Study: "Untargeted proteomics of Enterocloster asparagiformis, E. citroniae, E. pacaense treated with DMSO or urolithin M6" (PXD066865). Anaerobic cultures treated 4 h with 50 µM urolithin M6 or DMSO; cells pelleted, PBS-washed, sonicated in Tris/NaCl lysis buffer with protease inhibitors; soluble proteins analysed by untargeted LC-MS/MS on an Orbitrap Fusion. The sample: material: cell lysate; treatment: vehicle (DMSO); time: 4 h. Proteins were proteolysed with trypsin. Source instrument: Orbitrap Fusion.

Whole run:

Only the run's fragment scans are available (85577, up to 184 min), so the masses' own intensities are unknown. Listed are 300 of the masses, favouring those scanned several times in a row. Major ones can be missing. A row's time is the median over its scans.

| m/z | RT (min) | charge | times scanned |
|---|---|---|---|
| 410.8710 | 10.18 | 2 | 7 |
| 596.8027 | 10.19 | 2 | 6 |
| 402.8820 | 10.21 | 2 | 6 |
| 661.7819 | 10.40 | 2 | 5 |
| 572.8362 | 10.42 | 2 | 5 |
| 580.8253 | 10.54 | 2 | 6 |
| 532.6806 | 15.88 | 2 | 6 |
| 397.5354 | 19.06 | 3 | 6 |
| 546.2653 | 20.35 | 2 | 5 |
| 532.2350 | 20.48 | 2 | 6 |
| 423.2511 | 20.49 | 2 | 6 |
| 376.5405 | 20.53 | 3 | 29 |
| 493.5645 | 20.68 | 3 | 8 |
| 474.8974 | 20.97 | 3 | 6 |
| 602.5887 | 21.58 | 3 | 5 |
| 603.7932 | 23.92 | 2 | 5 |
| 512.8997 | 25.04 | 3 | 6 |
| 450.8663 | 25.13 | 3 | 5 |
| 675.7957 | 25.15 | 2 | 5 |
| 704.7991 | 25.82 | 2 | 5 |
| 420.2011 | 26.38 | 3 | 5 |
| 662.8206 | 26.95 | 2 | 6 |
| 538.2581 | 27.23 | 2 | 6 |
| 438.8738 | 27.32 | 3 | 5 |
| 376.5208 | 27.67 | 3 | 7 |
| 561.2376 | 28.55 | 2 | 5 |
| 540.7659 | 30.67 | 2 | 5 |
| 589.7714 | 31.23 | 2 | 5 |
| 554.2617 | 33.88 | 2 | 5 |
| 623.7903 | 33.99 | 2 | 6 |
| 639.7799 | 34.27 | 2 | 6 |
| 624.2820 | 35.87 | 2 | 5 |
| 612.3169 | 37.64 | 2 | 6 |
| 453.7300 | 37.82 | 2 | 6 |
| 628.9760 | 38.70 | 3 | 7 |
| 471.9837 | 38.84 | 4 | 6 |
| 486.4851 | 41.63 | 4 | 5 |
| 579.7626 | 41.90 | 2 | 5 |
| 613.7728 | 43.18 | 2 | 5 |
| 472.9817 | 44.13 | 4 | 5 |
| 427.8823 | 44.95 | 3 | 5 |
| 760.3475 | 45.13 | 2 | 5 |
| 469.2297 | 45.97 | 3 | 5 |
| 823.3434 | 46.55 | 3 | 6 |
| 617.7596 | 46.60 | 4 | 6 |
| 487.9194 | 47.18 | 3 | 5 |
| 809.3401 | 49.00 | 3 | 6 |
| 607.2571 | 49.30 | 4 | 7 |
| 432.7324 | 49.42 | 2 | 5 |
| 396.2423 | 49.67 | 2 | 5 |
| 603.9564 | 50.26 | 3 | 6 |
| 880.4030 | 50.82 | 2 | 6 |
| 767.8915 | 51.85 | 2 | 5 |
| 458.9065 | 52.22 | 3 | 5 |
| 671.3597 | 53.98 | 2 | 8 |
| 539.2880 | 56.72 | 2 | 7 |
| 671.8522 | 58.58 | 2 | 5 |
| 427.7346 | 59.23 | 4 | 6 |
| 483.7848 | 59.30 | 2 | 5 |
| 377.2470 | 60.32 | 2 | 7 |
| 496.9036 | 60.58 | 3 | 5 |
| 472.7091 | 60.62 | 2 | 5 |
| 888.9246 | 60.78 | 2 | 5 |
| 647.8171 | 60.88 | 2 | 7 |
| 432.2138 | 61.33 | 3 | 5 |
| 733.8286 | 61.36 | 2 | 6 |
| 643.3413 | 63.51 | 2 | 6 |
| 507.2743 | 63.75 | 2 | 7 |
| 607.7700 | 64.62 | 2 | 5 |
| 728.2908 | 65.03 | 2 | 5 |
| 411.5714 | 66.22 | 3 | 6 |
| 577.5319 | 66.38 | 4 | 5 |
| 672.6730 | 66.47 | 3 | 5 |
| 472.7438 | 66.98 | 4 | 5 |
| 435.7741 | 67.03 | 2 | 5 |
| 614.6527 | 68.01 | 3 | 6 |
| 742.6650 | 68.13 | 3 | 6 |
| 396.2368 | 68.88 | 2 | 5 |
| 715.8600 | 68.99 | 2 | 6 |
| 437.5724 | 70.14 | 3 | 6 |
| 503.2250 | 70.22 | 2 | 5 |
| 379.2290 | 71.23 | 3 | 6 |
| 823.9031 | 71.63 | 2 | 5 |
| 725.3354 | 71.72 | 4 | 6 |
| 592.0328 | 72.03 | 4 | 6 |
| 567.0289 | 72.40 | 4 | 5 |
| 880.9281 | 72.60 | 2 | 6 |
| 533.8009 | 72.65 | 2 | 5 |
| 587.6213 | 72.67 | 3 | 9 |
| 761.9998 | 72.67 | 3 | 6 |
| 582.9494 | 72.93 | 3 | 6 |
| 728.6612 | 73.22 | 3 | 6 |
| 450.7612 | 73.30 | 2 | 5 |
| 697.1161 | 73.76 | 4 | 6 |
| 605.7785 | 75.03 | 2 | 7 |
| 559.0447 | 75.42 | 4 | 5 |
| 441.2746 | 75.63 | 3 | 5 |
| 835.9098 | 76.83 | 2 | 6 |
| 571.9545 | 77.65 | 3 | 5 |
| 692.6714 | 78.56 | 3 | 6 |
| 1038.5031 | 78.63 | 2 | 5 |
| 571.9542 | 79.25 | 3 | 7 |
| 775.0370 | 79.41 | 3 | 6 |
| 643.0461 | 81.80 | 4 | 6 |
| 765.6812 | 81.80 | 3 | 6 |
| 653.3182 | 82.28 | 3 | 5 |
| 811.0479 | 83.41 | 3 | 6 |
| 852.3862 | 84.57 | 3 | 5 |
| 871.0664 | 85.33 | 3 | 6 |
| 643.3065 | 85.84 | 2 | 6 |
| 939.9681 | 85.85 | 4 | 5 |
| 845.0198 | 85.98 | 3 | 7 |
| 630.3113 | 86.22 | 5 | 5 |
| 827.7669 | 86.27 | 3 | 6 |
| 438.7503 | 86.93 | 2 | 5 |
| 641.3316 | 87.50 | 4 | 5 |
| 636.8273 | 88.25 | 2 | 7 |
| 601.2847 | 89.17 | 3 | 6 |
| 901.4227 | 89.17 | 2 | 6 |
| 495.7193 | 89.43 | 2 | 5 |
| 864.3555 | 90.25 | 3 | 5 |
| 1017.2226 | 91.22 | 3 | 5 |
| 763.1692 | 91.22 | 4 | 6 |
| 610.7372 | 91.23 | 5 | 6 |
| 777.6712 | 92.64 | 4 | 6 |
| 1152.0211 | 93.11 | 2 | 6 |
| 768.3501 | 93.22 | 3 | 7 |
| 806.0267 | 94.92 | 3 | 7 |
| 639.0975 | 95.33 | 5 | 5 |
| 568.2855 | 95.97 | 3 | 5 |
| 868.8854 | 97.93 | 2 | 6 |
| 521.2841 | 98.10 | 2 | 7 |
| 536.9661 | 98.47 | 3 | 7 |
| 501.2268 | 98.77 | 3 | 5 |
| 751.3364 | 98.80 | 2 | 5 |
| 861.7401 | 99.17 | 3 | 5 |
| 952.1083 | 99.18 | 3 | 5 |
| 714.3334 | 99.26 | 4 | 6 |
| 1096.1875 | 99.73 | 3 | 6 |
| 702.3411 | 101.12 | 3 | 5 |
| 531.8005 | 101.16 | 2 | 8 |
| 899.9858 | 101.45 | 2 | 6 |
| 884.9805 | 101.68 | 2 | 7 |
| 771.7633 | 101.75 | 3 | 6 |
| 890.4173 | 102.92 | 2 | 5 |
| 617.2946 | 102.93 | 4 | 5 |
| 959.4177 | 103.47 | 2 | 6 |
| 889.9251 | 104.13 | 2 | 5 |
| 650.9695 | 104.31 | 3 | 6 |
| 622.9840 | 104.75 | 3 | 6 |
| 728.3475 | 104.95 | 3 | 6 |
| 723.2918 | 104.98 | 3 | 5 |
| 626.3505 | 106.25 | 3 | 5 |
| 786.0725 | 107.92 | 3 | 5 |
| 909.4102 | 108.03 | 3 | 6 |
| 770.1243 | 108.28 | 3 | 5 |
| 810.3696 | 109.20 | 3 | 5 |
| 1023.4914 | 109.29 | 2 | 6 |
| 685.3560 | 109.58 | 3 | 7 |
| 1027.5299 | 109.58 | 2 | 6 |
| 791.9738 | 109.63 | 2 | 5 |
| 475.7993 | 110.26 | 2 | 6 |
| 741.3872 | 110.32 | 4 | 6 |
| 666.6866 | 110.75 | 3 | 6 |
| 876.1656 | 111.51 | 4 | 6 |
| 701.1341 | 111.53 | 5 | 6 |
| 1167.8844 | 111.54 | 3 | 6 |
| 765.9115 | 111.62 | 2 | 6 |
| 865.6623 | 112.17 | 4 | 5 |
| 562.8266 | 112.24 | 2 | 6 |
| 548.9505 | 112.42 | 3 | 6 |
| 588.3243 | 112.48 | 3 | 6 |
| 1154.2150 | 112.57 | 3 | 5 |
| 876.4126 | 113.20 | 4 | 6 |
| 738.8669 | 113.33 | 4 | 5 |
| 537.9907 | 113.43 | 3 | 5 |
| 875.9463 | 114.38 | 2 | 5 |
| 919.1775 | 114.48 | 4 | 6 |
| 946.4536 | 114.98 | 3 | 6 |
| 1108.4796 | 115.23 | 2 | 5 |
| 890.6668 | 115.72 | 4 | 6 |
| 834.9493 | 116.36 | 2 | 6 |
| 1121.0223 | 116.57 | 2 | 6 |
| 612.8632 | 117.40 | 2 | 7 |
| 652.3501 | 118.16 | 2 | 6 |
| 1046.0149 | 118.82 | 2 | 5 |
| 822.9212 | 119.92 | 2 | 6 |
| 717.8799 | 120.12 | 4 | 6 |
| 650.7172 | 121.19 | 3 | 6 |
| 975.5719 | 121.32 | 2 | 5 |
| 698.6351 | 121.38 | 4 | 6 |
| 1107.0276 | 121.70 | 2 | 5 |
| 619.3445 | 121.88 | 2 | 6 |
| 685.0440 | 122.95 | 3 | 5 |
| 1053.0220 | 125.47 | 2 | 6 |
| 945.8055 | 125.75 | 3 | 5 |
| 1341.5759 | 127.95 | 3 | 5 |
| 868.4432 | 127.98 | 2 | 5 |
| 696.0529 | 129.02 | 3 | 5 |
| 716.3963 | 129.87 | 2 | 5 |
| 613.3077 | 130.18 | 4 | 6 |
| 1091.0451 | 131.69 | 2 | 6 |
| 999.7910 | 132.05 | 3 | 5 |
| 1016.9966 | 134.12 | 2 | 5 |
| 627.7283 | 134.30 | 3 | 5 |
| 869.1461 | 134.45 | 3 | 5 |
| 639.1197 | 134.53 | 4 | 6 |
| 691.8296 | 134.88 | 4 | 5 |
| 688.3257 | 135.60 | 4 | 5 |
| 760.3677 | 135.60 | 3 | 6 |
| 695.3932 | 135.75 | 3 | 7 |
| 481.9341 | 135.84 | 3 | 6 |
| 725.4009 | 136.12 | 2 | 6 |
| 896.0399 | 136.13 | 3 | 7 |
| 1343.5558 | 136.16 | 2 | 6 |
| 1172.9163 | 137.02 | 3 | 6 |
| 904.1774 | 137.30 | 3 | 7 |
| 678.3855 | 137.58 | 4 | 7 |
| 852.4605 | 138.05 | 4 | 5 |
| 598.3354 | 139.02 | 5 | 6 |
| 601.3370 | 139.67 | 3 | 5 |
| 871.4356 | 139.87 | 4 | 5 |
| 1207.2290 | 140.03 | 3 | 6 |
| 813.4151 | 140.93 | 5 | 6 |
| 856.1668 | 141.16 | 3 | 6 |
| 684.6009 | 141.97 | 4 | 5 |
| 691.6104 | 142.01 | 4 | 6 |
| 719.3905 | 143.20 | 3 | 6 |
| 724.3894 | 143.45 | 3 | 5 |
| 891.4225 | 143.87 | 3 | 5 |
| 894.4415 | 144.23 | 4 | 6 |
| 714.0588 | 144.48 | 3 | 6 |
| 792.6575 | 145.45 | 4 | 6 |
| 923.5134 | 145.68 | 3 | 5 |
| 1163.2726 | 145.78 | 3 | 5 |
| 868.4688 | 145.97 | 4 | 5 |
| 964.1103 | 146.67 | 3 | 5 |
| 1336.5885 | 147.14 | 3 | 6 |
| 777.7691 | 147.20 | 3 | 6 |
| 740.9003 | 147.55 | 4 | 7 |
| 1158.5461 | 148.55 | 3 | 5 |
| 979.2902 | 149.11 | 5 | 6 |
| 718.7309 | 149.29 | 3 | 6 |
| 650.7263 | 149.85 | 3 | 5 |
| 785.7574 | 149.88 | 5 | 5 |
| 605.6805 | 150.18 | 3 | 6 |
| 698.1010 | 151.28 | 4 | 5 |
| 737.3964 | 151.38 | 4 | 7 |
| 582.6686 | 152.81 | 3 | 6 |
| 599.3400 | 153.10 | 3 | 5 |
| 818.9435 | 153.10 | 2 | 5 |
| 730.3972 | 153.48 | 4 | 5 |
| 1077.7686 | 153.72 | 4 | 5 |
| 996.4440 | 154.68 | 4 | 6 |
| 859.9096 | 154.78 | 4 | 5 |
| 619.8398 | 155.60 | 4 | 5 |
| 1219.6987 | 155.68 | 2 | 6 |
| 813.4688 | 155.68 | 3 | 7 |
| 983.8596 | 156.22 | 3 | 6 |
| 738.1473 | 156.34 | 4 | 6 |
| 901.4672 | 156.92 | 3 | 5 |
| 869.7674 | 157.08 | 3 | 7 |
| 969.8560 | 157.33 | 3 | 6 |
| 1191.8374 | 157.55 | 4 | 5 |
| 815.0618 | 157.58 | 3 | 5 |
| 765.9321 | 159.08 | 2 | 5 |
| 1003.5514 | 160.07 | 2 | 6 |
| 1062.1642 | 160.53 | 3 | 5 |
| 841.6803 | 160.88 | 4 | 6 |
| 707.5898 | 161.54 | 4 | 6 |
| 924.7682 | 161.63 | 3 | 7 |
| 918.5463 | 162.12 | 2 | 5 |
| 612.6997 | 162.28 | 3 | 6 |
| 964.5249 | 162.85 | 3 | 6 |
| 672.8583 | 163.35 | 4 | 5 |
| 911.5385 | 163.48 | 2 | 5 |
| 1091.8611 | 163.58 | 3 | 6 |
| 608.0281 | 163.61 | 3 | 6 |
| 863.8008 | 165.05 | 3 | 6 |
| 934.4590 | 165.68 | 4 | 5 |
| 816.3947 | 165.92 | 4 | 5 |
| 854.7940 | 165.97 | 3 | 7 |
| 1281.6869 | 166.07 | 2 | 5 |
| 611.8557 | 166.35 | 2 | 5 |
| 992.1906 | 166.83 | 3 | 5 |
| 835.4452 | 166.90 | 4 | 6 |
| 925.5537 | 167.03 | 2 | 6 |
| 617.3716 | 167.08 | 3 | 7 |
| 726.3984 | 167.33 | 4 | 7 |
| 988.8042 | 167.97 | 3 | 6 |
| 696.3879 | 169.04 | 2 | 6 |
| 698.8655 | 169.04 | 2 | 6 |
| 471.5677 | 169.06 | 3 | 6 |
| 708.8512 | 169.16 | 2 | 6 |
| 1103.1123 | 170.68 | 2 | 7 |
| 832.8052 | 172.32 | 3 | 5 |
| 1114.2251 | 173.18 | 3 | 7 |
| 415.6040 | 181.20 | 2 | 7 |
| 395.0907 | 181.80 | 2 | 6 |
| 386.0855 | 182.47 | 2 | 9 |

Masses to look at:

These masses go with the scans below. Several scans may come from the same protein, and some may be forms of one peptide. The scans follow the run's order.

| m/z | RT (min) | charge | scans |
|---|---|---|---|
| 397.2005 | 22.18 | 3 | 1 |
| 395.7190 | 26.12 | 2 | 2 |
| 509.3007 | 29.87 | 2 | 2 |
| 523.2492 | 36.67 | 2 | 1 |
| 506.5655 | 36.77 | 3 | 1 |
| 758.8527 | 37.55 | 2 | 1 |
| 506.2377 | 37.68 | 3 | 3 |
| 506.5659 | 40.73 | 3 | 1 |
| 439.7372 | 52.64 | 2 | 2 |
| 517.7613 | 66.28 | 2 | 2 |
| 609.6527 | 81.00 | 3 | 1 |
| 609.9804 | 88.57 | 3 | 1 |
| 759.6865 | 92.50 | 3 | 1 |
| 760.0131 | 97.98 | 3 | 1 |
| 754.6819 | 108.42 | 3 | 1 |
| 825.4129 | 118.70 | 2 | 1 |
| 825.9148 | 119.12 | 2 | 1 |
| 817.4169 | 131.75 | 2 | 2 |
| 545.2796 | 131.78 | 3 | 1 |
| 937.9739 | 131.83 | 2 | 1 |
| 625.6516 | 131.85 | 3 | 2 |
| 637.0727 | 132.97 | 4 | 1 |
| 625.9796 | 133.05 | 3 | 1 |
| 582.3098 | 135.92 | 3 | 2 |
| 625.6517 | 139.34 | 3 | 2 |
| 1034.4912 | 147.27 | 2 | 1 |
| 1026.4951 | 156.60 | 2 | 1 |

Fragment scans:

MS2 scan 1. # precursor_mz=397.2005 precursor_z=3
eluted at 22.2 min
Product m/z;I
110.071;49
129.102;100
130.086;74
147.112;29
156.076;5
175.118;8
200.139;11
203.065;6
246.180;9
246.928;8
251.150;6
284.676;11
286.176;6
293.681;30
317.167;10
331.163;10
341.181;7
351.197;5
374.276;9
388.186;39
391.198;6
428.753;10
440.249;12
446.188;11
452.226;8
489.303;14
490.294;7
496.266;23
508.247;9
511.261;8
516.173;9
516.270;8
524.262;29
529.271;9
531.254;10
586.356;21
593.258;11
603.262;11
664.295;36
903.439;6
Ion assignments:
H immonium 110.071
y1-H2O+ 129.102
y1-NH3+ 130.086
y1+ 147.112
b5++ 331.163
prec-H2O+++ 391.198
a4+ 496.266
y9-H2O++ 508.247
y5-H2O+ 511.261
b4+ 524.262
y5+ 529.271
Peptide call: RYGFHGTSHK - strong, 90%
From: Acetate kinase (ackA, A0ABV1D7H4, Enterocloster hominis)

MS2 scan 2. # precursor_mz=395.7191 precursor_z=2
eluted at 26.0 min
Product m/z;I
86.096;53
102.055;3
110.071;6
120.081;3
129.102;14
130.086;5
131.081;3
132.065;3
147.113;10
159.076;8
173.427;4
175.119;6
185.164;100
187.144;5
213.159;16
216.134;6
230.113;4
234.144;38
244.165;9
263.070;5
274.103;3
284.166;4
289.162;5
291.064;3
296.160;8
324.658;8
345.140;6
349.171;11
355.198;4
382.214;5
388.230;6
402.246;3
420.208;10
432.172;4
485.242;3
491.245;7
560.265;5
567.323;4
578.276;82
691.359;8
Ion assignments:
L/I immonium 86.096
y1-H2O+ 129.102
y1-NH3+ 130.086
SA-CO internal 131.081
y1+ 147.113
SA internal 159.076
a2+ 185.164
b2+ 213.159
y2-H2O+ 216.134
SAA internal 230.113
y2+ 234.144
ADS internal 274.103
SAAD internal 345.140
y3+ 349.171
y4+ 420.208
y5+ 491.245
y6-H2O+ 560.265
y6+ 578.276
y7+ 691.359
Peptide call: VISAADSK - very strong, 99%
From: Acetate kinase (ackA, A0ABV1D7H4, Enterocloster hominis)

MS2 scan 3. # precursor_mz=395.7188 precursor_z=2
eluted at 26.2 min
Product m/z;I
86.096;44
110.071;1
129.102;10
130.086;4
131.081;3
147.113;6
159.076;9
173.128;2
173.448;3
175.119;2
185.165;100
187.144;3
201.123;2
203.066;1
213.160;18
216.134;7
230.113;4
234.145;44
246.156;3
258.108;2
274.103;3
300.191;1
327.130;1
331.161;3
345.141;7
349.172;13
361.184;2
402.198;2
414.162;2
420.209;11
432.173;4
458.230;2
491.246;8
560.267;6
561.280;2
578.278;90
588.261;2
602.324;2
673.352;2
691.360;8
The same precursor as scan 2 and at about the same time. Recurring here: scan 2's b2+, y1+, y2+, y3+, y4+, y5+, y6+ and y7+.
Ion assignments:
L/I immonium 86.096
y1-H2O+ 129.102
y1-NH3+ 130.086
SA-CO internal 131.081
y1+ 147.113
SA internal 159.076
IS-CO internal 173.128
a2+ 185.165
IS internal 201.123
DS internal 203.066
b2+ 213.160
y2-H2O+ 216.134
SAA internal 230.113
y2+ 234.145
AAD internal 258.108
ADS internal 274.103
b3+ 300.191
y3-H2O+ 331.161
SAAD internal 345.141
y3+ 349.172
y4-H2O+ 402.198
y4+ 420.209
y5+ 491.246
y6-H2O+ 560.267
y6+ 578.278
y7-H2O+ 673.352
y7+ 691.360
Peptide call: VISAADSK - very strong, 99%
From: Acetate kinase (ackA, A0ABV1D7H4, Enterocloster hominis)

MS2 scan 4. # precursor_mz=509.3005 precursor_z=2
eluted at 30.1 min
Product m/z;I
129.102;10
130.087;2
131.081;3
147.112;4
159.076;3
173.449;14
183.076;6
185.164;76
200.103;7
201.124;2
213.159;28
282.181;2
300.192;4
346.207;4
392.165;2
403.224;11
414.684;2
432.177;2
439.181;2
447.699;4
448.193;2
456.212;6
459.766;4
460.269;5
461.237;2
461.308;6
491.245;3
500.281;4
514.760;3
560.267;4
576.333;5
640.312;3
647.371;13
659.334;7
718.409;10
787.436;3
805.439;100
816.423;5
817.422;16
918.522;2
Compared with scan 2, this peptide measures about 227.16 Da heavier. Recurring here: scan 2's b2+ and y1+. Shifted by that mass: scan 2's y2+ to 461.308 (y4+ here), y3+ to 576.333 (y5+ here), y4+ to 647.371 (y6+ here), y5+ to 718.409 (y7+ here), y6+ to 805.439 (y8+ here).
Ion assignments:
y1-H2O+ 129.102
y1-NH3+ 130.087
SA-CO internal 131.081
y1+ 147.112
SA internal 159.076
a2+ 185.164
IS internal 201.124
b2+ 213.159
b3-H2O+ 282.181
b3+ 300.192
y8++ 403.224
y9++ 459.766
y4+ 461.308
y5+ 576.333
y6+ 647.371
y7+ 718.409
y8-H2O+ 787.436
y8+ 805.439
y9+ 918.522
Peptide call: VISAADSKVK - very strong, 99%
From: Acetate kinase (ackA, A0ABV1D7H4, Enterocloster hominis)

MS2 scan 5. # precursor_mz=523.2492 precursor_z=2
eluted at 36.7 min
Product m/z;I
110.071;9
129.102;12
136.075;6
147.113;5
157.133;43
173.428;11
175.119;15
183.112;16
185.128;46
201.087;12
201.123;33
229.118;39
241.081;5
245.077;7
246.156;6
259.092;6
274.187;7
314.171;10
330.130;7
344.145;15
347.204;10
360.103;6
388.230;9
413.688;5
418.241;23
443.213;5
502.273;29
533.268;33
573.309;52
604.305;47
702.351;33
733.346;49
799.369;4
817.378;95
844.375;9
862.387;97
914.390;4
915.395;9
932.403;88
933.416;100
Ion assignments:
y1+ 175.119
EA internal 201.087
a2+ 201.123
b2+ 229.118
DE internal 245.077
y2+ 274.187
b3+ 344.145
DDE internal 360.103
y3+ 388.230
y4+ 502.273
y5+ 573.309
y6+ 702.351
y7-H2O+ 799.369
y7+ 817.378
y8-H2O+ 914.390
y8+ 932.403
Peptide call: IDDEANNVR - very strong, 99%
From: Acetate kinase (ackA, A0ABV1D7H4, Enterocloster hominis)
Likely co-fragmented peptide: IAEEADATAR, 2+, precursor 523.76. Ions: b2+ 185.128, y2+ 246.156, b3+ 314.171, y3+ 347.204, y4+ 418.241, b4+ 443.213, y5+ 533.268, y6+ 604.305, y7+ 733.346, y8+ 862.387

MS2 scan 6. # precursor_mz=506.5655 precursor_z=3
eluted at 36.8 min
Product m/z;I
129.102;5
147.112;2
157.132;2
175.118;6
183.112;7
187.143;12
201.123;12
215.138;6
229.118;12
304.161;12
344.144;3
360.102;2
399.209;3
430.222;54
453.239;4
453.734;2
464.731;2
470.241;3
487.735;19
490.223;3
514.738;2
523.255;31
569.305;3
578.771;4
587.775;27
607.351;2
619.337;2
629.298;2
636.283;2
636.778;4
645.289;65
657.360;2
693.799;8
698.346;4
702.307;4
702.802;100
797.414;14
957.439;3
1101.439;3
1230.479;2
Relative to scan 5, this peptide measures about 472.19 Da heavier. Shared peaks include scan 5's b2+, b3+ and y1+.
Ion assignments:
y1+ 175.118
a2+ 201.123
b2+ 229.118
y2+ 304.161
b3+ 344.144
DDE internal 360.102
y7++ 430.222
y8++ 487.735
y4+ 490.223
b9++ 514.738
y9++ 523.255
y10-H2O++ 578.771
y10++ 587.775
y5-NH3+ 629.298
y11-H2O++ 636.283
y11-NH3++ 636.778
y11++ 645.289
y12-H2O++ 693.799
y12++ 702.802
y8-NH3+ 957.439
Peptide call: IDDEAN[Deamidated]NVRGEER - strong, 95%
From: Acetate kinase (ackA, A0ABV1D7H4, Enterocloster hominis)

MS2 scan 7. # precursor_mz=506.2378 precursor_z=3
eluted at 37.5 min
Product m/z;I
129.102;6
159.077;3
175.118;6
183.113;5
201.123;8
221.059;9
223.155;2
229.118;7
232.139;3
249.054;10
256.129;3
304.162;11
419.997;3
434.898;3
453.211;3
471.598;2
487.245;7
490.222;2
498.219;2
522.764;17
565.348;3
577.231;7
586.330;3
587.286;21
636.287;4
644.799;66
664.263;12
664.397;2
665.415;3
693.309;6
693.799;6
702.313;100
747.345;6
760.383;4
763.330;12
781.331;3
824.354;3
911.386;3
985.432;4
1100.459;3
Compared with scan 6, this peptide measures about 0.98 Da lighter. Shared peaks include scan 6's b2+, y1+, y2+ and y4+. Shifted by that mass, divided by the ion's charge: that scan's y8++ to 487.245, y9++ to 522.764, y10++ to 587.286, y11++ to 644.799, y12++ to 702.313.
Ion assignments:
y1+ 175.118
a2+ 201.123
b2+ 229.118
y2+ 304.162
y8++ 487.245
y4+ 490.222
y9++ 522.764
y10++ 587.286
y11-NH3++ 636.287
y11++ 644.799
y12-H2O++ 693.309
y12-NH3++ 693.799
y12++ 702.313
Peptide call: IDDEANNVRGEER - very strong, 99%
From: Acetate kinase (ackA, A0ABV1D7H4, Enterocloster hominis)

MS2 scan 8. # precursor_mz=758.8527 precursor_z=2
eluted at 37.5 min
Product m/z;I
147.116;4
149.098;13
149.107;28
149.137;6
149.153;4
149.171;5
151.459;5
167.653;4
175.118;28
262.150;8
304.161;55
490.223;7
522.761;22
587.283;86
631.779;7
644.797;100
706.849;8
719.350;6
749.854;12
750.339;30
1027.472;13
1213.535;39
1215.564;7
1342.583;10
The same neutral mass as scan 7, in a different charge state and at about the same time. Recurring here: that scan's y1+, y2+, y4+, y9++, y10++ and y11++.
Ion assignments:
y1+ 175.118
y2+ 304.161
y4+ 490.223
y9++ 522.761
y10++ 587.283
y11++ 644.797
prec-H2O++ 749.854
prec-NH3++ 750.339
b9+ 1027.472
b11+ 1213.535
b12+ 1342.583
Peptide call: IDDEANNVRGEER - very strong, 99%
From: Acetate kinase (ackA, A0ABV1D7H4, Enterocloster hominis)

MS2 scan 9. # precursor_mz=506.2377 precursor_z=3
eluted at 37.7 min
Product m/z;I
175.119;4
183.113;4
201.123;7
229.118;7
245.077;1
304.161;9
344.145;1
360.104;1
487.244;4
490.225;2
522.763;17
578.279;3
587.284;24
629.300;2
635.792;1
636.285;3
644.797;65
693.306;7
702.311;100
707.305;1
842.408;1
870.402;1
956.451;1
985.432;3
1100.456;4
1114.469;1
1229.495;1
Same precursor as scan 7 and at about the same time. Recurring here: that scan's y1+, y2+, y4+, y8++, y9++, y10++, y11++ and y12++.
Ion assignments:
y1+ 175.119
a2+ 201.123
b2+ 229.118
DE internal 245.077
y2+ 304.161
b3+ 344.145
DDE internal 360.104
y8++ 487.244
y4+ 490.225
y9++ 522.763
y10-H2O++ 578.279
y10++ 587.284
y5-NH3+ 629.300
y11-H2O++ 635.792
y11-NH3++ 636.285
y11++ 644.797
y12-H2O++ 693.306
y12++ 702.311
y7-NH3+ 842.408
y8-NH3+ 956.451
Peptide call: IDDEANNVRGEER - very strong, 99%
From: Acetate kinase (ackA, A0ABV1D7H4, Enterocloster hominis)

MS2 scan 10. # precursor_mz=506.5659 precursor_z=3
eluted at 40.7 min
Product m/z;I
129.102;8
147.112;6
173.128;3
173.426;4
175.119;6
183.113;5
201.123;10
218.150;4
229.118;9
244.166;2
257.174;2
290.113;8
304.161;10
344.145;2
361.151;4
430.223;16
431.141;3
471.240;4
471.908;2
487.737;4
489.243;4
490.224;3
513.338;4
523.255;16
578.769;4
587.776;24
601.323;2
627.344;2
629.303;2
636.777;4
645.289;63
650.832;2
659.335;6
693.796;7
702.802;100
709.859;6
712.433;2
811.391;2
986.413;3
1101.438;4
Same precursor as scan 6, but 4 min later. Shared peaks include that scan's y2+, y4+, y7++, y8++, y9++, y10++, y11++ and y12++.
Ion assignments:
y1+ 175.119
a2+ 201.123
b2+ 229.118
y2+ 304.161
b3+ 344.145
y7++ 430.223
DDEA internal 431.141
y8++ 487.737
y4+ 490.224
y9++ 523.255
y10-H2O++ 578.769
y10++ 587.776
y5-NH3+ 629.303
y11-NH3++ 636.777
y11++ 645.289
y12-H2O++ 693.796
y12++ 702.802
Peptide call: IDDEAN[Deamidated]NVRGEER - very strong, 98%
From: Acetate kinase (ackA, A0ABV1D7H4, Enterocloster hominis)

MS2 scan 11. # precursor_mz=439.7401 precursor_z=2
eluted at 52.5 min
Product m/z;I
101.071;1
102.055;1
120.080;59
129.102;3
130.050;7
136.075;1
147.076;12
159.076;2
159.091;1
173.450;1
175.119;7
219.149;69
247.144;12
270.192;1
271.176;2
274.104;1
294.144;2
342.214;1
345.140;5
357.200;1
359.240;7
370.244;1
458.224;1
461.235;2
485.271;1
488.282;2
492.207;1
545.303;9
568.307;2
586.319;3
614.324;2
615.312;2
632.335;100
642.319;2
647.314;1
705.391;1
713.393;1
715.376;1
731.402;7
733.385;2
Ion assignments:
E immonium 102.055
F immonium 120.080
y1+ 175.119
a2+ 219.149
b2+ 247.144
y2-H2O+ 270.192
y2-NH3+ 271.176
SGE internal 274.104
y3-NH3+ 342.214
SGEA internal 345.140
y7-H2O++ 357.200
y3+ 359.240
y4+ 488.282
y5+ 545.303
y6-H2O+ 614.324
y6-NH3+ 615.312
y6+ 632.335
y7-H2O+ 713.393
y7+ 731.402
Peptide call: FVSGEAIR - very strong, 99%
From: Acetate kinase (ackA, A0ABV1D7H4, Enterocloster hominis)

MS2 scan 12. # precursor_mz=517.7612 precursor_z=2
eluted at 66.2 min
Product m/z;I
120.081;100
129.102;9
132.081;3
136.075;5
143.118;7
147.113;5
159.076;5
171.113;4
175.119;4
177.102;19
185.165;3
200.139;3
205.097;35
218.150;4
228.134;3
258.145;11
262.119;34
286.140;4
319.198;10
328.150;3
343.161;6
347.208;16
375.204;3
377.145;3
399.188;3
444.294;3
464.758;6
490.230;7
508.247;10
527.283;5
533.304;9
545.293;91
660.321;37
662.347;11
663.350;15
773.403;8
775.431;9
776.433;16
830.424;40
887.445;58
Ion assignments:
F immonium 120.081
y1-H2O+ 129.102
GL-CO internal 143.118
y1+ 147.113
GL internal 171.113
a2+ 177.102
y2-H2O+ 200.139
b2+ 205.097
y2+ 218.150
GGL internal 228.134
b3+ 262.119
GLD internal 286.140
y3+ 319.198
PET internal 328.150
GGLD internal 343.161
a4+ 347.208
b4+ 375.204
PETA internal 399.188
b5+ 490.230
y5-H2O+ 527.283
y5+ 545.293
y6+ 660.321
y7+ 773.403
y8+ 830.424
y9+ 887.445
Peptide call: FGGLDPETAK - very strong, 99%
From: Acetate kinase (ackA, A0ABV1D7H4, Enterocloster hominis)

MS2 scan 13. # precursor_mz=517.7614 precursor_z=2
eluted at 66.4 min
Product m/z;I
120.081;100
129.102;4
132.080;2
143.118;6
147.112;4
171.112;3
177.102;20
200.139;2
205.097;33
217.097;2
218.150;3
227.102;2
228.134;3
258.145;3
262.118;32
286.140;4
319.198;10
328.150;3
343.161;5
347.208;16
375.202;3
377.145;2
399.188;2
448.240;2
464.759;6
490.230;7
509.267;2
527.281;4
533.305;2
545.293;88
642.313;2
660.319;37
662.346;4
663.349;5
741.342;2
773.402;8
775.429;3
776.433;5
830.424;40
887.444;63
Same precursor as scan 12 and at about the same time. Shared peaks include scan 12's y1+, y2+, y3+, y5+, y6+, y7+, y8+ and y9+.
Ion assignments:
F immonium 120.081
y1-H2O+ 129.102
GL-CO internal 143.118
y1+ 147.112
GL internal 171.112
a2+ 177.102
y2-H2O+ 200.139
b2+ 205.097
y2+ 218.150
PE internal 227.102
GGL internal 228.134
b3+ 262.118
GLD internal 286.140
y3+ 319.198
PET internal 328.150
GGLD internal 343.161
a4+ 347.208
b4+ 375.202
PETA internal 399.188
y4+ 448.240
b5+ 490.230
y5-H2O+ 527.281
y5+ 545.293
y6-H2O+ 642.313
y6+ 660.319
y7+ 773.402
y8+ 830.424
y9+ 887.444
Peptide call: FGGLDPETAK - very strong, 99%
From: Acetate kinase (ackA, A0ABV1D7H4, Enterocloster hominis)

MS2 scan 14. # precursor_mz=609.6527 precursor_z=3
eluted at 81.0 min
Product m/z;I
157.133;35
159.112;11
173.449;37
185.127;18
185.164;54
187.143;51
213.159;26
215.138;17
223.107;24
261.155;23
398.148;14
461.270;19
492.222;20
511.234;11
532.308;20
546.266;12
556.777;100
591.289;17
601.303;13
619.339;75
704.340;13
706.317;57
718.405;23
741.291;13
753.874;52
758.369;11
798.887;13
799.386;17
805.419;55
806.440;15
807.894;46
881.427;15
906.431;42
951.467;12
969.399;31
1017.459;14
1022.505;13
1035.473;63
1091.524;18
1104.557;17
Ion assignments:
a2+ 185.164
b2+ 213.159
y3+ 261.155
VC[+58.0055]H internal 398.148
y5+ 461.270
IVC[+58.0055]H internal 511.234
y6+ 532.308
b11-H2O++ 546.266
y7+ 619.339
y8+ 718.405
y16++ 758.369
y17-H2O++ 798.887
y17-NH3++ 799.386
y17++ 807.894
b9+ 951.467
b10+ 1022.505
b11-H2O+ 1091.524
y13+ 1104.557
Peptide call: VIVC[+58.0055]HLGNGASVSASIGGK - strong, 90%
From: Acetate kinase (ackA, A0ABV1D7H4, Enterocloster hominis)

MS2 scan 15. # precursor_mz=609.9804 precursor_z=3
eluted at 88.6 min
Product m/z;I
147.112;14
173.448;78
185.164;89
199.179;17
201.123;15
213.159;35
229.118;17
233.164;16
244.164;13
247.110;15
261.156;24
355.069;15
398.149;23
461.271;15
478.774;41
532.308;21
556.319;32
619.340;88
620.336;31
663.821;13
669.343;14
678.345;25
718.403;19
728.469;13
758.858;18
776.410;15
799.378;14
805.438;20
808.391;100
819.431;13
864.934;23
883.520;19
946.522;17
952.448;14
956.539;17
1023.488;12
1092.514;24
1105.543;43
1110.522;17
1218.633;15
Relative to scan 14, the neutral mass is about 0.98 Da heavier. Shared peaks include that scan's b2+, y3+, y5+, y6+, y7+ and y8+. Moved by the same mass, divided by the ion's charge: that scan's b9+ to 952.448, b10+ to 1023.488, y13+ to 1105.543, y16++ to 758.858, y17++ to 808.391.
Ion assignments:
y1+ 147.112
a2+ 185.164
SI internal 201.123
b2+ 213.159
y3+ 261.156
VC[+58.0055]H internal 398.149
y5+ 461.271
y6+ 532.308
y7+ 619.340
y15-H2O++ 669.343
y15++ 678.345
y8+ 718.403
y16++ 758.858
y17-H2O++ 799.378
y9+ 805.438
y17++ 808.391
y18++ 864.934
b9+ 952.448
b10+ 1023.488
b11-H2O+ 1092.514
y13+ 1105.543
b11+ 1110.522
y14+ 1218.633
Peptide call: VIVC[+58.0055]HLGN[+0.9840]GASVSASIGGK - strong, 85% or other - very weak, 15%
From: Acetate kinase (ackA, A0ABV1D7H4, Enterocloster hominis)

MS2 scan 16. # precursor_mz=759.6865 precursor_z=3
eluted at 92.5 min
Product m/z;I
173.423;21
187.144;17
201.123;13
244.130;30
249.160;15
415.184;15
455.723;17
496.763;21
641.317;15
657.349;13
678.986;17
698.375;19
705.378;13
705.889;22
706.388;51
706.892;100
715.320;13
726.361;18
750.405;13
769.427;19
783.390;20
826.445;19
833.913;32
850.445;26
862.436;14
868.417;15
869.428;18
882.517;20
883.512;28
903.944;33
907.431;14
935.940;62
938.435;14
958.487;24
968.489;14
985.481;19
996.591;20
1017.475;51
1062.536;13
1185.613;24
Ion assignments:
y2-NH3+ 201.123
b3+ 244.130
y8++ 496.763
y11++ 641.317
y13++ 726.361
y14++ 783.390
y15++ 833.913
y17-CH4SO++ 903.944
y16++ 907.431
y17++ 935.940
y18-CH4SO++ 985.481
y18++ 1017.475
Peptide call: SGVYGM[Oxidation]TNGISSDFRDIENAK - strong, 90%
From: Acetate kinase (ackA, A0ABV1D7H4, Enterocloster hominis)

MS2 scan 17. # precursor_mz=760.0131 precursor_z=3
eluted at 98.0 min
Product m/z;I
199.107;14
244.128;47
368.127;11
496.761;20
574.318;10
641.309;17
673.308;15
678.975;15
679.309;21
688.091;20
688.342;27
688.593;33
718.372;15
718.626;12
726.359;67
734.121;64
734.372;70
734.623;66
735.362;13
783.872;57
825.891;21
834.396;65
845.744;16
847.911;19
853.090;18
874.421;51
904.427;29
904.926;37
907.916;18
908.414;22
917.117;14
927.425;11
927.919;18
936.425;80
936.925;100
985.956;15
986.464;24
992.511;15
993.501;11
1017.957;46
Relative to scan 16, this peptide measures about 0.98 Da heavier. The peaks in common include scan 16's b3+, y8++, y11++ and y13++. Shifted by that mass, divided by the ion's charge: scan 16's y14++ to 783.872, y15++ to 834.396, y16++ to 907.916, y17++ to 936.425, y18++ to 1017.957.
Ion assignments:
b3+ 244.128
YGM[Oxidation] internal 368.127
y8++ 496.761
y5+ 574.318
y11++ 641.309
y18+++ 678.975
y18+++ iso1 679.309
y13++ 726.359
y14++ 783.872
y15++ 834.396
y17-CH4SO++ 904.427
y17-CH4SO++ iso1 904.926
y16++ 907.916
y16++ iso1 908.414
y17-H2O++ 927.425
y17-NH3++ 927.919
y17++ 936.425
y17++ iso1 936.925
y18-CH4SO++ 985.956
y18-CH4SO++ iso1 986.464
y8+ 992.511
y18++ 1017.957
Peptide call: SGVYGM[Oxidation]TN[Deamidated]GISSDFRDIENAK - strong, 90%
From: Acetate kinase (ackA, A0ABV1D7H4, Enterocloster hominis)

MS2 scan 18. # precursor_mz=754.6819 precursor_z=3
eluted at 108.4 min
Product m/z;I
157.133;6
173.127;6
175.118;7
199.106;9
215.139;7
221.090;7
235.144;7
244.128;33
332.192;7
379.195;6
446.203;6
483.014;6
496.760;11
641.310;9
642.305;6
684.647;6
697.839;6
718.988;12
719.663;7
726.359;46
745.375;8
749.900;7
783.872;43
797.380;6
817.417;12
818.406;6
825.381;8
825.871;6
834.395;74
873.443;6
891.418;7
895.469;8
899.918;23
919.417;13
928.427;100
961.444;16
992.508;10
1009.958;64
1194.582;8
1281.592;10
Against scan 17, the neutral mass is about 15.99 Da lighter. The peaks in common include scan 17's b3+, y8+, y8++, y11++, y13++, y14++ and y15++. Moved by the same mass, divided by the ion's charge: that scan's y16++ to 899.918, y17++ to 928.427, y18++ to 1009.958.
Ion assignments:
YG internal 221.090
b3+ 244.128
y3+ 332.192
b5-H2O+ 446.203
y8++ 496.760
y11++ 641.310
y13++ 726.359
y14++ 783.872
y15++ 834.395
y16++ 899.918
y17-H2O++ 919.417
y17++ 928.427
y8+ 992.508
y18++ 1009.958
y10+ 1194.582
Peptide call: SGVYGMTN[Deamidated]GISSDFRDIENAK - very strong, 99%
From: Acetate kinase (ackA, A0ABV1D7H4, Enterocloster hominis)

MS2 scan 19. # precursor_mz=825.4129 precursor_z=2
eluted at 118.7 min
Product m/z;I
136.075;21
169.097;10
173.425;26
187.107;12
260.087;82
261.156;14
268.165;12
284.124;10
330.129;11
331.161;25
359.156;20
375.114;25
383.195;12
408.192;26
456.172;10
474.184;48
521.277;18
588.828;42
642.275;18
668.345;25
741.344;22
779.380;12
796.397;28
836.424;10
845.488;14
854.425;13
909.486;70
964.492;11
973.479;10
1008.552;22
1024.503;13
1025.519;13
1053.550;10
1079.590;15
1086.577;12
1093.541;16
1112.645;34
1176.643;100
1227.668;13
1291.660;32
Ion assignments:
PA internal 169.097
b3+ 260.087
y2+ 261.156
PAV internal 268.165
DPA internal 284.124
DVD internal 330.129
a4+ 331.161
b4+ 359.156
VDPA internal 383.195
y3+ 408.192
b5-H2O+ 456.172
b5+ 474.184
y4+ 521.277
y10++ 588.828
b7+ 642.275
y5+ 668.345
b8+ 741.344
y6-NH3+ 779.380
y6+ 796.397
b9-H2O+ 836.424
y7-CH4SO+ 845.488
b9+ 854.425
y7+ 909.486
y8+ 1008.552
y9+ 1079.590
y10-CH4SO+ 1112.645
y10+ 1176.643
y11-CH4SO+ 1227.668
y11+ 1291.660
Peptide call: SGDVDPAVLQFIM[Oxidation]NK - very strong, 99%
From: Acetate kinase (ackA, A0ABV1D7H4, Enterocloster hominis)

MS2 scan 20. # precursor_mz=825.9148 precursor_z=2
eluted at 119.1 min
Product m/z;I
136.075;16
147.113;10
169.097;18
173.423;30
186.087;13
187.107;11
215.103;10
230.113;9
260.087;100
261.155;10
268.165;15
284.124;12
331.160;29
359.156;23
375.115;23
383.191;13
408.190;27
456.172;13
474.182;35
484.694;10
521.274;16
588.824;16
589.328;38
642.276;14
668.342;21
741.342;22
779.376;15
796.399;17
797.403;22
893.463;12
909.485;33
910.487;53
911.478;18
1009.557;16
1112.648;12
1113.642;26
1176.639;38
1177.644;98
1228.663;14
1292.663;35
Ion assignments:
y1+ 147.113
PA internal 169.097
DV-CO internal 187.107
DV internal 215.103
b3+ 260.087
y2+ 261.155
PAV internal 268.165
DPA internal 284.124
a4+ 331.160
b4+ 359.156
VDPA internal 383.191
y3+ 408.190
b5-H2O+ 456.172
b5+ 474.182
y4+ 521.274
y10++ 588.824
y10++ iso1 589.328
b7+ 642.276
y5+ 668.342
b8+ 741.342
y6-NH3+ 779.376
y6+ 796.399
y6+ iso1 797.403
y7+ 909.485
y7+ iso1 910.487
y10-CH4SO+ 1112.648
y10-CH4SO+ iso1 1113.642
y10+ 1176.639
y10+ iso1 1177.644
Peptide call: SGDVDPAVLQFIM[Oxidation]NK selected as M+1 - very strong, 99%
From: Acetate kinase (ackA, A0ABV1D7H4, Enterocloster hominis)

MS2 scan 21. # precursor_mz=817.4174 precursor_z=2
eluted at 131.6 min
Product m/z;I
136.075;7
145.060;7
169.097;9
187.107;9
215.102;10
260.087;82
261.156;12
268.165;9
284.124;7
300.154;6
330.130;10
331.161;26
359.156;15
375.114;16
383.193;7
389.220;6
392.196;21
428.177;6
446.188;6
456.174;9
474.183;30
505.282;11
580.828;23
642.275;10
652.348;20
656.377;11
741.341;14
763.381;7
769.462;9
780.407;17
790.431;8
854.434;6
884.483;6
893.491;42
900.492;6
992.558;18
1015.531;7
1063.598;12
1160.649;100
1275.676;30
Relative to scan 19, this peptide measures about 15.99 Da lighter. The peaks in common include scan 19's b3+, b4+, b5+, b7+, b8+ and y2+. Shifted by that mass: scan 19's y3+ to 392.196, y4+ to 505.282, y5+ to 652.348, y6+ to 780.407, y7+ to 893.491.
Ion assignments:
b2+ 145.060
PA internal 169.097
DV-CO internal 187.107
DV internal 215.102
b3+ 260.087
y2+ 261.156
PAV internal 268.165
DPA internal 284.124
DVD internal 330.130
a4+ 331.161
b4+ 359.156
VDPA internal 383.193
LQF internal 389.220
y3+ 392.196
a5+ 446.188
b5-H2O+ 456.174
b5+ 474.183
y4+ 505.282
y10++ 580.828
b7+ 642.275
y5+ 652.348
PAVLQF internal 656.377
b8+ 741.341
y6-NH3+ 763.381
y6+ 780.407
y7+ 893.491
y8+ 992.558
y9+ 1063.598
y10+ 1160.649
y11+ 1275.676
Peptide call: SGDVDPAVLQFIMNK - very strong, 99%
From: Acetate kinase (ackA, A0ABV1D7H4, Enterocloster hominis)

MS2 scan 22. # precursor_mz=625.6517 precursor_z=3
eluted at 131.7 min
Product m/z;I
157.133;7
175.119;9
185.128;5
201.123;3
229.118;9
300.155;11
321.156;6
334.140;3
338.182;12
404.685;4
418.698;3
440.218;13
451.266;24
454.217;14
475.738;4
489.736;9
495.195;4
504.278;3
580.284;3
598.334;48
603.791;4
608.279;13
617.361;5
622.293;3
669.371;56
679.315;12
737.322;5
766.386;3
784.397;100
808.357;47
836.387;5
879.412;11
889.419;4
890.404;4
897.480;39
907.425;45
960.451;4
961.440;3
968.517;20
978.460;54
Ion assignments:
LA-CO internal 157.133
y1+ 175.119
LA internal 185.128
EV-CO internal 201.123
EV internal 229.118
AEV internal 300.155
y2-NH3+ 321.156
DAF internal 334.140
y2+ 338.182
b8++ 404.685
y3+ 451.266
b9++ 454.217
b10++ 489.736
b5+ 495.195
a6+ 580.284
y4+ 598.334
b12++ 603.791
b6+ 608.279
y5+ 669.371
b7+ 679.315
y6-H2O+ 766.386
y6+ 784.397
b8+ 808.357
b9-H2O+ 889.419
b9-NH3+ 890.404
y7+ 897.480
b9+ 907.425
b10-H2O+ 960.451
b10-NH3+ 961.440
y8+ 968.517
b10+ 978.460
Peptide call: ADGNHLAEVALDAFIYR - very strong, 99%
From: Acetate kinase (ackA, A0ABV1D7H4, Enterocloster hominis)

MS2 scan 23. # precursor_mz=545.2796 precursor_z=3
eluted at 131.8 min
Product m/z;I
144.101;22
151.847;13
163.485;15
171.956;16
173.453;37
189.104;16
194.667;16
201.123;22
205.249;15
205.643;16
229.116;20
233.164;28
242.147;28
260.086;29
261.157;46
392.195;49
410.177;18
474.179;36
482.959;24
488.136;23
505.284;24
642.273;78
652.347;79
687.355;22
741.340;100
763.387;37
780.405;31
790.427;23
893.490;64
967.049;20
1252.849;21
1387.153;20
Same neutral mass as scan 21, at another charge and at about the same time. Shared peaks include scan 21's b7+, b8+, y2+, y3+, y4+, y5+, y6+ and y7+.
Ion assignments:
b3+ 260.086
y2+ 261.157
y3+ 392.195
b5+ 474.179
y4+ 505.284
b7+ 642.273
y5+ 652.347
b8+ 741.340
y6-NH3+ 763.387
y6+ 780.405
y7+ 893.490
Peptide call: SGDVDPAVLQFIMNK - very strong, 99%
From: Acetate kinase (ackA, A0ABV1D7H4, Enterocloster hominis)

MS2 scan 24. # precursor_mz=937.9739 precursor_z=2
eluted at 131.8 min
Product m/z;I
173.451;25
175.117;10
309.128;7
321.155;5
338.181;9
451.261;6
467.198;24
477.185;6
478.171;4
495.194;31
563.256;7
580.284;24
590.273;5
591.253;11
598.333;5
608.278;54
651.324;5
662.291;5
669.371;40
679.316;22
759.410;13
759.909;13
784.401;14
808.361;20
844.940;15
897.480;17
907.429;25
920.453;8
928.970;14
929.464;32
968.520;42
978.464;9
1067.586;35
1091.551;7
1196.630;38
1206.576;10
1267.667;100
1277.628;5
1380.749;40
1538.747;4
Same neutral mass as scan 22, in a different charge state and at about the same time. The peaks in common include scan 22's y1+, y2+, y3+, y4+, y5+, y6+, y7+ and y8+.
Ion assignments:
y1+ 175.117
GNH internal 309.128
y2-NH3+ 321.155
y2+ 338.181
y3+ 451.261
a5+ 467.198
b5-H2O+ 477.185
b5-NH3+ 478.171
b5+ 495.194
a6+ 580.284
b6-H2O+ 590.273
b6-NH3+ 591.253
y4+ 598.333
b6+ 608.278
a7+ 651.324
b7-NH3+ 662.291
y5+ 669.371
b7+ 679.316
y13++ 759.410
y13++ iso1 759.909
y6+ 784.401
b8+ 808.361
y15++ 844.940
y7+ 897.480
b9+ 907.429
prec-H2O++ 928.970
prec-NH3++ 929.464
y8+ 968.520
b10+ 978.464
y9+ 1067.586
b11+ 1091.551
y10+ 1196.630
b12+ 1206.576
y11+ 1267.667
y12+ 1380.749
Peptide call: ADGNHLAEVALDAFIYR - very strong, 99%
From: Acetate kinase (ackA, A0ABV1D7H4, Enterocloster hominis)

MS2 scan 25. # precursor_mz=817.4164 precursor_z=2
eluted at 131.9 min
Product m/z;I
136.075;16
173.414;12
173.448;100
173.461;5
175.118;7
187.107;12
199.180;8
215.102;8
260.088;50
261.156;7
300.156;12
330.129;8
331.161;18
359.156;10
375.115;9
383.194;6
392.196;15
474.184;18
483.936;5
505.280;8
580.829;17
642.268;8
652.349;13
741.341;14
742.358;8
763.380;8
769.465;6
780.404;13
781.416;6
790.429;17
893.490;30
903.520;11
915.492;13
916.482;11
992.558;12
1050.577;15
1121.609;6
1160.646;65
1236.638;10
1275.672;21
Same neutral mass as scan 23, at another charge and at about the same time. The peaks in common include that scan's b7+, b8+, y2+, y3+, y4+, y5+, y6+ and y7+.
Ion assignments:
DV-CO internal 187.107
DV internal 215.102
b3+ 260.088
y2+ 261.156
DVD internal 330.129
a4+ 331.161
b4+ 359.156
VDPA internal 383.194
y3+ 392.196
b5+ 474.184
y4+ 505.280
y10++ 580.829
b7+ 642.268
y5+ 652.349
b8+ 741.341
y6-NH3+ 763.380
y6+ 780.404
y7+ 893.490
y8+ 992.558
y10+ 1160.646
y11+ 1275.672
Peptide call: SGDVDPAVLQFIMNK - very strong, 99%
From: Acetate kinase (ackA, A0ABV1D7H4, Enterocloster hominis)

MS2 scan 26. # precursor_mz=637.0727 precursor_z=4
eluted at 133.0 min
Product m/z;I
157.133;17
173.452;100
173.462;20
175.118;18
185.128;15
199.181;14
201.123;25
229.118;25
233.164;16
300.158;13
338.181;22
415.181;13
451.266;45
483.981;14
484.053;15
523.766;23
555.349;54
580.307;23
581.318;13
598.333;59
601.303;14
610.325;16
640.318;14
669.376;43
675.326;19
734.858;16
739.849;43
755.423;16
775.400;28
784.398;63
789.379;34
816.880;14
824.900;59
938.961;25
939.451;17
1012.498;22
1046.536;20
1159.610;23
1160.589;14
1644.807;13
Compared with scan 22, this peptide measures about 670.33 Da heavier. Recurring here: scan 22's y1+, y2+, y3+, y4+, y5+ and y6+. Shifted by that mass, divided by the ion's charge: scan 22's b8++ to 739.849 (b14++ here), b9++ to 789.379 (b15++ here), b10++ to 824.900 (b16++ here), b12++ to 938.961 (b18++ here).
Ion assignments:
LA-CO internal 157.133
y1+ 175.118
LA internal 185.128
a2+ 201.123
b2+ 229.118
AEV internal 300.158
y2+ 338.181
y3+ 451.266
y4+ 598.333
y5+ 669.376
b13++ 675.326
b14++ 739.849
y6+ 784.398
b15++ 789.379
b16++ 824.900
b18++ 938.961
Peptide call: DIENAKADGNHLAEVALDAFIYR - very strong, 99%
From: Acetate kinase (ackA, A0ABV1D7H4, Enterocloster hominis)

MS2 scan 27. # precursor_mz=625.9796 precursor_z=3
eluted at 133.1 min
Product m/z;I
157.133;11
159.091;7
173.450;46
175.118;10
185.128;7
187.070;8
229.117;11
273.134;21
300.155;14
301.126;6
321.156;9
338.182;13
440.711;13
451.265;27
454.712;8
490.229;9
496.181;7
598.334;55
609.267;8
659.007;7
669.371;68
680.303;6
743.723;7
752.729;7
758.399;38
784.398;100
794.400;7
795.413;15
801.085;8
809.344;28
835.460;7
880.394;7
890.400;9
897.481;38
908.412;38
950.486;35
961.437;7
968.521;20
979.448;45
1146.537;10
Relative to scan 22, the neutral mass is about 0.98 Da heavier. Shared peaks include scan 22's y1+, y2+, y3+, y4+, y5+, y6+, y7+ and y8+. Moved by the same mass: that scan's b5+ to 496.181, b6+ to 609.267, b7+ to 680.303, b8+ to 809.344, b9+ to 908.412.
Ion assignments:
LA-CO internal 157.133
y1+ 175.118
LA internal 185.128
b2+ 187.070
EV internal 229.117
AEV internal 300.155
y2-NH3+ 321.156
y2+ 338.182
y3+ 451.265
b9++ 454.712
b10++ 490.229
b5+ 496.181
y4+ 598.334
b6+ 609.267
y5+ 669.371
b7+ 680.303
y6+ 784.398
b8+ 809.344
b9-H2O+ 890.400
y7+ 897.481
b9+ 908.412
b10-H2O+ 961.437
y8+ 968.521
b10+ 979.448
Peptide call: ADGN[Deamidated]HLAEVALDAFIYR - strong, 95%
From: Acetate kinase (ackA, A0ABV1D7H4, Enterocloster hominis)

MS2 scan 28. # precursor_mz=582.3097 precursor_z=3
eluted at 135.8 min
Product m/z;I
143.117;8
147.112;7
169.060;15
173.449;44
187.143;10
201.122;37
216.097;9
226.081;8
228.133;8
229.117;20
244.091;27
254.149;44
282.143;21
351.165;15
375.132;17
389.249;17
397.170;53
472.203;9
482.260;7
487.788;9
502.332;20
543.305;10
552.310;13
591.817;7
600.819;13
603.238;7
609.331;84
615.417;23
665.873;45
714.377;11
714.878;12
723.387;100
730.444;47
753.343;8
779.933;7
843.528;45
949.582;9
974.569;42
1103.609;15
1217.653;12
Ion assignments:
y1+ 147.112
b2-H2O+ 169.060
ID-CO internal 201.122
NE-CO internal 216.097
NE-H2O internal 226.081
IN internal 228.133
ID internal 229.117
NE internal 244.091
b3-H2O+ 282.143
NEM internal 375.132
y3+ 389.249
b4-H2O+ 397.170
DINE internal 472.203
y8++ 487.788
y4+ 502.332
y9-H2O++ 543.305
y9++ 552.310
y10-NH3++ 600.819
y10++ 609.331
y5+ 615.417
y11++ 665.873
y12-H2O++ 714.377
y12-NH3++ 714.878
y12++ 723.387
y6+ 730.444
b7-H2O+ 753.343
y13++ 779.933
y7+ 843.528
y8+ 974.569
y9+ 1103.609
y10+ 1217.653
Peptide call: EGIDINEMLDILNKK - very strong, 99%
From: Acetate kinase (ackA, A0ABV1D7H4, Enterocloster hominis)

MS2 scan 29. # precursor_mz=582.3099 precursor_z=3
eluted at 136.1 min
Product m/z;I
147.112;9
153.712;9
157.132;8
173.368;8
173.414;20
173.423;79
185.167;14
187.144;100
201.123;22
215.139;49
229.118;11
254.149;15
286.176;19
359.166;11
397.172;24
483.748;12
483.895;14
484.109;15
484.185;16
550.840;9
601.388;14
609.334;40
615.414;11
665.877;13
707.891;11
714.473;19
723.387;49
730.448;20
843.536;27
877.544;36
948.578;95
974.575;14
Same precursor as scan 28 and at about the same time. Recurring here: that scan's y1+, y5+, y6+, y7+, y8+, y10++, y11++ and y12++.
Ion assignments:
y1+ 147.112
b4-H2O+ 397.172
y10++ 609.334
y5+ 615.414
y11++ 665.877
y12++ 723.387
y6+ 730.448
y7+ 843.536
y8+ 974.575
Peptide call: EGIDINEMLDILNKK - very strong, 99%
From: Acetate kinase (ackA, A0ABV1D7H4, Enterocloster hominis)

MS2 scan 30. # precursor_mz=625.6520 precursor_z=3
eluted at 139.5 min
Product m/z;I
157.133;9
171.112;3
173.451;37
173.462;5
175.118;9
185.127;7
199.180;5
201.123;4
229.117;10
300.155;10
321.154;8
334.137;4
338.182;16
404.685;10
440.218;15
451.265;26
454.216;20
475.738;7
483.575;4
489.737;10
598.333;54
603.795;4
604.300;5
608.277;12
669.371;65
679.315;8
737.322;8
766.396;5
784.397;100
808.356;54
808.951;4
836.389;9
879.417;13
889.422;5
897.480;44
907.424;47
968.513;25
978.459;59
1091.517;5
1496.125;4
Same precursor as scan 22, but 8 min later. The peaks in common include that scan's y1+, y2+, y3+, y4+, y5+, y6+, y7+ and y8+.
Ion assignments:
LA-CO internal 157.133
VA internal 171.112
y1+ 175.118
LA internal 185.127
EV-CO internal 201.123
EV internal 229.117
AEV internal 300.155
y2-NH3+ 321.154
DAF internal 334.137
y2+ 338.182
b8++ 404.685
y3+ 451.265
b9++ 454.216
b10++ 489.737
y4+ 598.333
b12++ 603.795
b12++ iso1 604.300
b6+ 608.277
y5+ 669.371
b7+ 679.315
y6+ 784.397
b8+ 808.356
b9-H2O+ 889.422
y7+ 897.480
b9+ 907.424
y8+ 968.513
b10+ 978.459
Peptide call: ADGNHLAEVALDAFIYR - very strong, 99%
From: Acetate kinase (ackA, A0ABV1D7H4, Enterocloster hominis)

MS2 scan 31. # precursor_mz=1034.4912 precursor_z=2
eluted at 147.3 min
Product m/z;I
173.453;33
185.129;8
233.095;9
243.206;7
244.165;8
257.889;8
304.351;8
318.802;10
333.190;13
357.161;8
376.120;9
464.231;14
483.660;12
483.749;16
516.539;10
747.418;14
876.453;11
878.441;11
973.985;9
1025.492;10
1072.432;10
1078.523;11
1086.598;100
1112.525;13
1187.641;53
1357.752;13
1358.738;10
Ion assignments:
a2+ 233.095
y3+ 333.190
b3+ 376.120
y4+ 464.231
y7+ 747.418
y8+ 876.453
prec-H2O++ 1025.492
y10+ 1086.598
y11+ 1187.641
y13+ 1357.752
Peptide call: C[+58.0055]VDTSM[+15.9949]GLTPLEGLIMGTR - strong, 90%
From: Acetate kinase (ackA, A0ABV1D7H4, Enterocloster hominis)

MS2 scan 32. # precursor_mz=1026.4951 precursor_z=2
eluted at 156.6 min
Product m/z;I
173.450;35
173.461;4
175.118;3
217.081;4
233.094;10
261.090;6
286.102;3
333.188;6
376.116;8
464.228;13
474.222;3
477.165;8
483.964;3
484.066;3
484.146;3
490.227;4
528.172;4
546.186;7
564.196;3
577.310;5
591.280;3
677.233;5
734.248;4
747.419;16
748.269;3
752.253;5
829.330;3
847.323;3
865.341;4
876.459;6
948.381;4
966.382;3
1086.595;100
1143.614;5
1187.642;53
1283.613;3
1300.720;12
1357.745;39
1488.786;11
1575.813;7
Against scan 31, this peptide measures about 15.99 Da lighter. Shared peaks include scan 31's b3+, y3+, y4+, y7+, y8+, y10+, y11+ and y13+.
Ion assignments:
y1+ 175.118
DT internal 217.081
a2+ 233.094
b2+ 261.090
y3+ 333.188
b3+ 376.116
y4+ 464.228
b4+ 477.165
b5-H2O+ 546.186
b5+ 564.196
y5+ 577.310
b6-H2O+ 677.233
b7-H2O+ 734.248
y7+ 747.419
b7+ 752.253
b8-H2O+ 847.323
b8+ 865.341
y8+ 876.459
b9-H2O+ 948.381
b9+ 966.382
y10+ 1086.595
y11+ 1187.642
y12+ 1300.720
y13+ 1357.745
y14+ 1488.786
y15+ 1575.813
Peptide call: C[+58.0055]VDTSMGLTPLEGLIMGTR - strong, 90%
From: Acetate kinase (ackA, A0ABV1D7H4, Enterocloster hominis)

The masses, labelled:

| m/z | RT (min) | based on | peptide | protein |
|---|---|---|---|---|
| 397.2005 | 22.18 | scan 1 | RYGFHGTSHK | ackA |
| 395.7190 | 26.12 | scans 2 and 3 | VISAADSK | ackA |
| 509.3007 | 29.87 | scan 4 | VISAADSKVK | ackA |
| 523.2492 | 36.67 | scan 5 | IDDEANNVR | ackA |
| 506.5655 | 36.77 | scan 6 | IDDEAN[Deamidated]NVRGEER | ackA |
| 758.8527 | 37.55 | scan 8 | IDDEANNVRGEER | ackA |
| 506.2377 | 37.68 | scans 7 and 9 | IDDEANNVRGEER | ackA |
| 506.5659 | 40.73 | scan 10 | IDDEAN[Deamidated]NVRGEER | ackA |
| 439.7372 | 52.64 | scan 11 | FVSGEAIR | ackA |
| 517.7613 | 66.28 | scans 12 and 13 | FGGLDPETAK | ackA |
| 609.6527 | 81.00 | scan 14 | VIVC[+58.0055]HLGNGASVSASIGGK | ackA |
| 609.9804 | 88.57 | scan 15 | VIVC[+58.0055]HLGN[+0.9840]GASVSASIGGK | ackA |
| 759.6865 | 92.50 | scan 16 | SGVYGM[Oxidation]TNGISSDFRDIENAK | ackA |
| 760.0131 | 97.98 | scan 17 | SGVYGM[Oxidation]TN[Deamidated]GISSDFRDIENAK | ackA |
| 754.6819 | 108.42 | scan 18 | SGVYGMTN[Deamidated]GISSDFRDIENAK | ackA |
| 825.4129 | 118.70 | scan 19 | SGDVDPAVLQFIM[Oxidation]NK | ackA |
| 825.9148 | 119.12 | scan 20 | SGDVDPAVLQFIM[Oxidation]NK selected as M+1 | ackA |
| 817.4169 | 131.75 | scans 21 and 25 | SGDVDPAVLQFIMNK | ackA |
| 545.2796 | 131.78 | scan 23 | SGDVDPAVLQFIMNK | ackA |
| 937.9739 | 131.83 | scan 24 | ADGNHLAEVALDAFIYR | ackA |
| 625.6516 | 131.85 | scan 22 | ADGNHLAEVALDAFIYR | ackA |
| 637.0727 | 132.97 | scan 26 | DIENAKADGNHLAEVALDAFIYR | ackA |
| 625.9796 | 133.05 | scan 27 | ADGN[Deamidated]HLAEVALDAFIYR | ackA |
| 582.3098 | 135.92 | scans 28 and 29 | EGIDINEMLDILNKK | ackA |
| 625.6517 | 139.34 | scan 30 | ADGNHLAEVALDAFIYR | ackA |
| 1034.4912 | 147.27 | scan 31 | C[+58.0055]VDTSM[+15.9949]GLTPLEGLIMGTR | ackA |
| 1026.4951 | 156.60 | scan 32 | C[+58.0055]VDTSMGLTPLEGLIMGTR | ackA |

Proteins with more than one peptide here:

- Scans 1, 2, 3, 4, 5, 6, 7, 8, 9, 10, 11, 12, 13, 14, 15, 16, 17, 18, 19, 20, 21, 22, 23, 24, 25, 26, 27, 28, 29, 30, 31 and 32: 14 peptides of Acetate kinase (ackA, A0ABV1D7H4, Enterocloster hominis). These scans cover residues 176-309 and 355-377 of its 398 residues.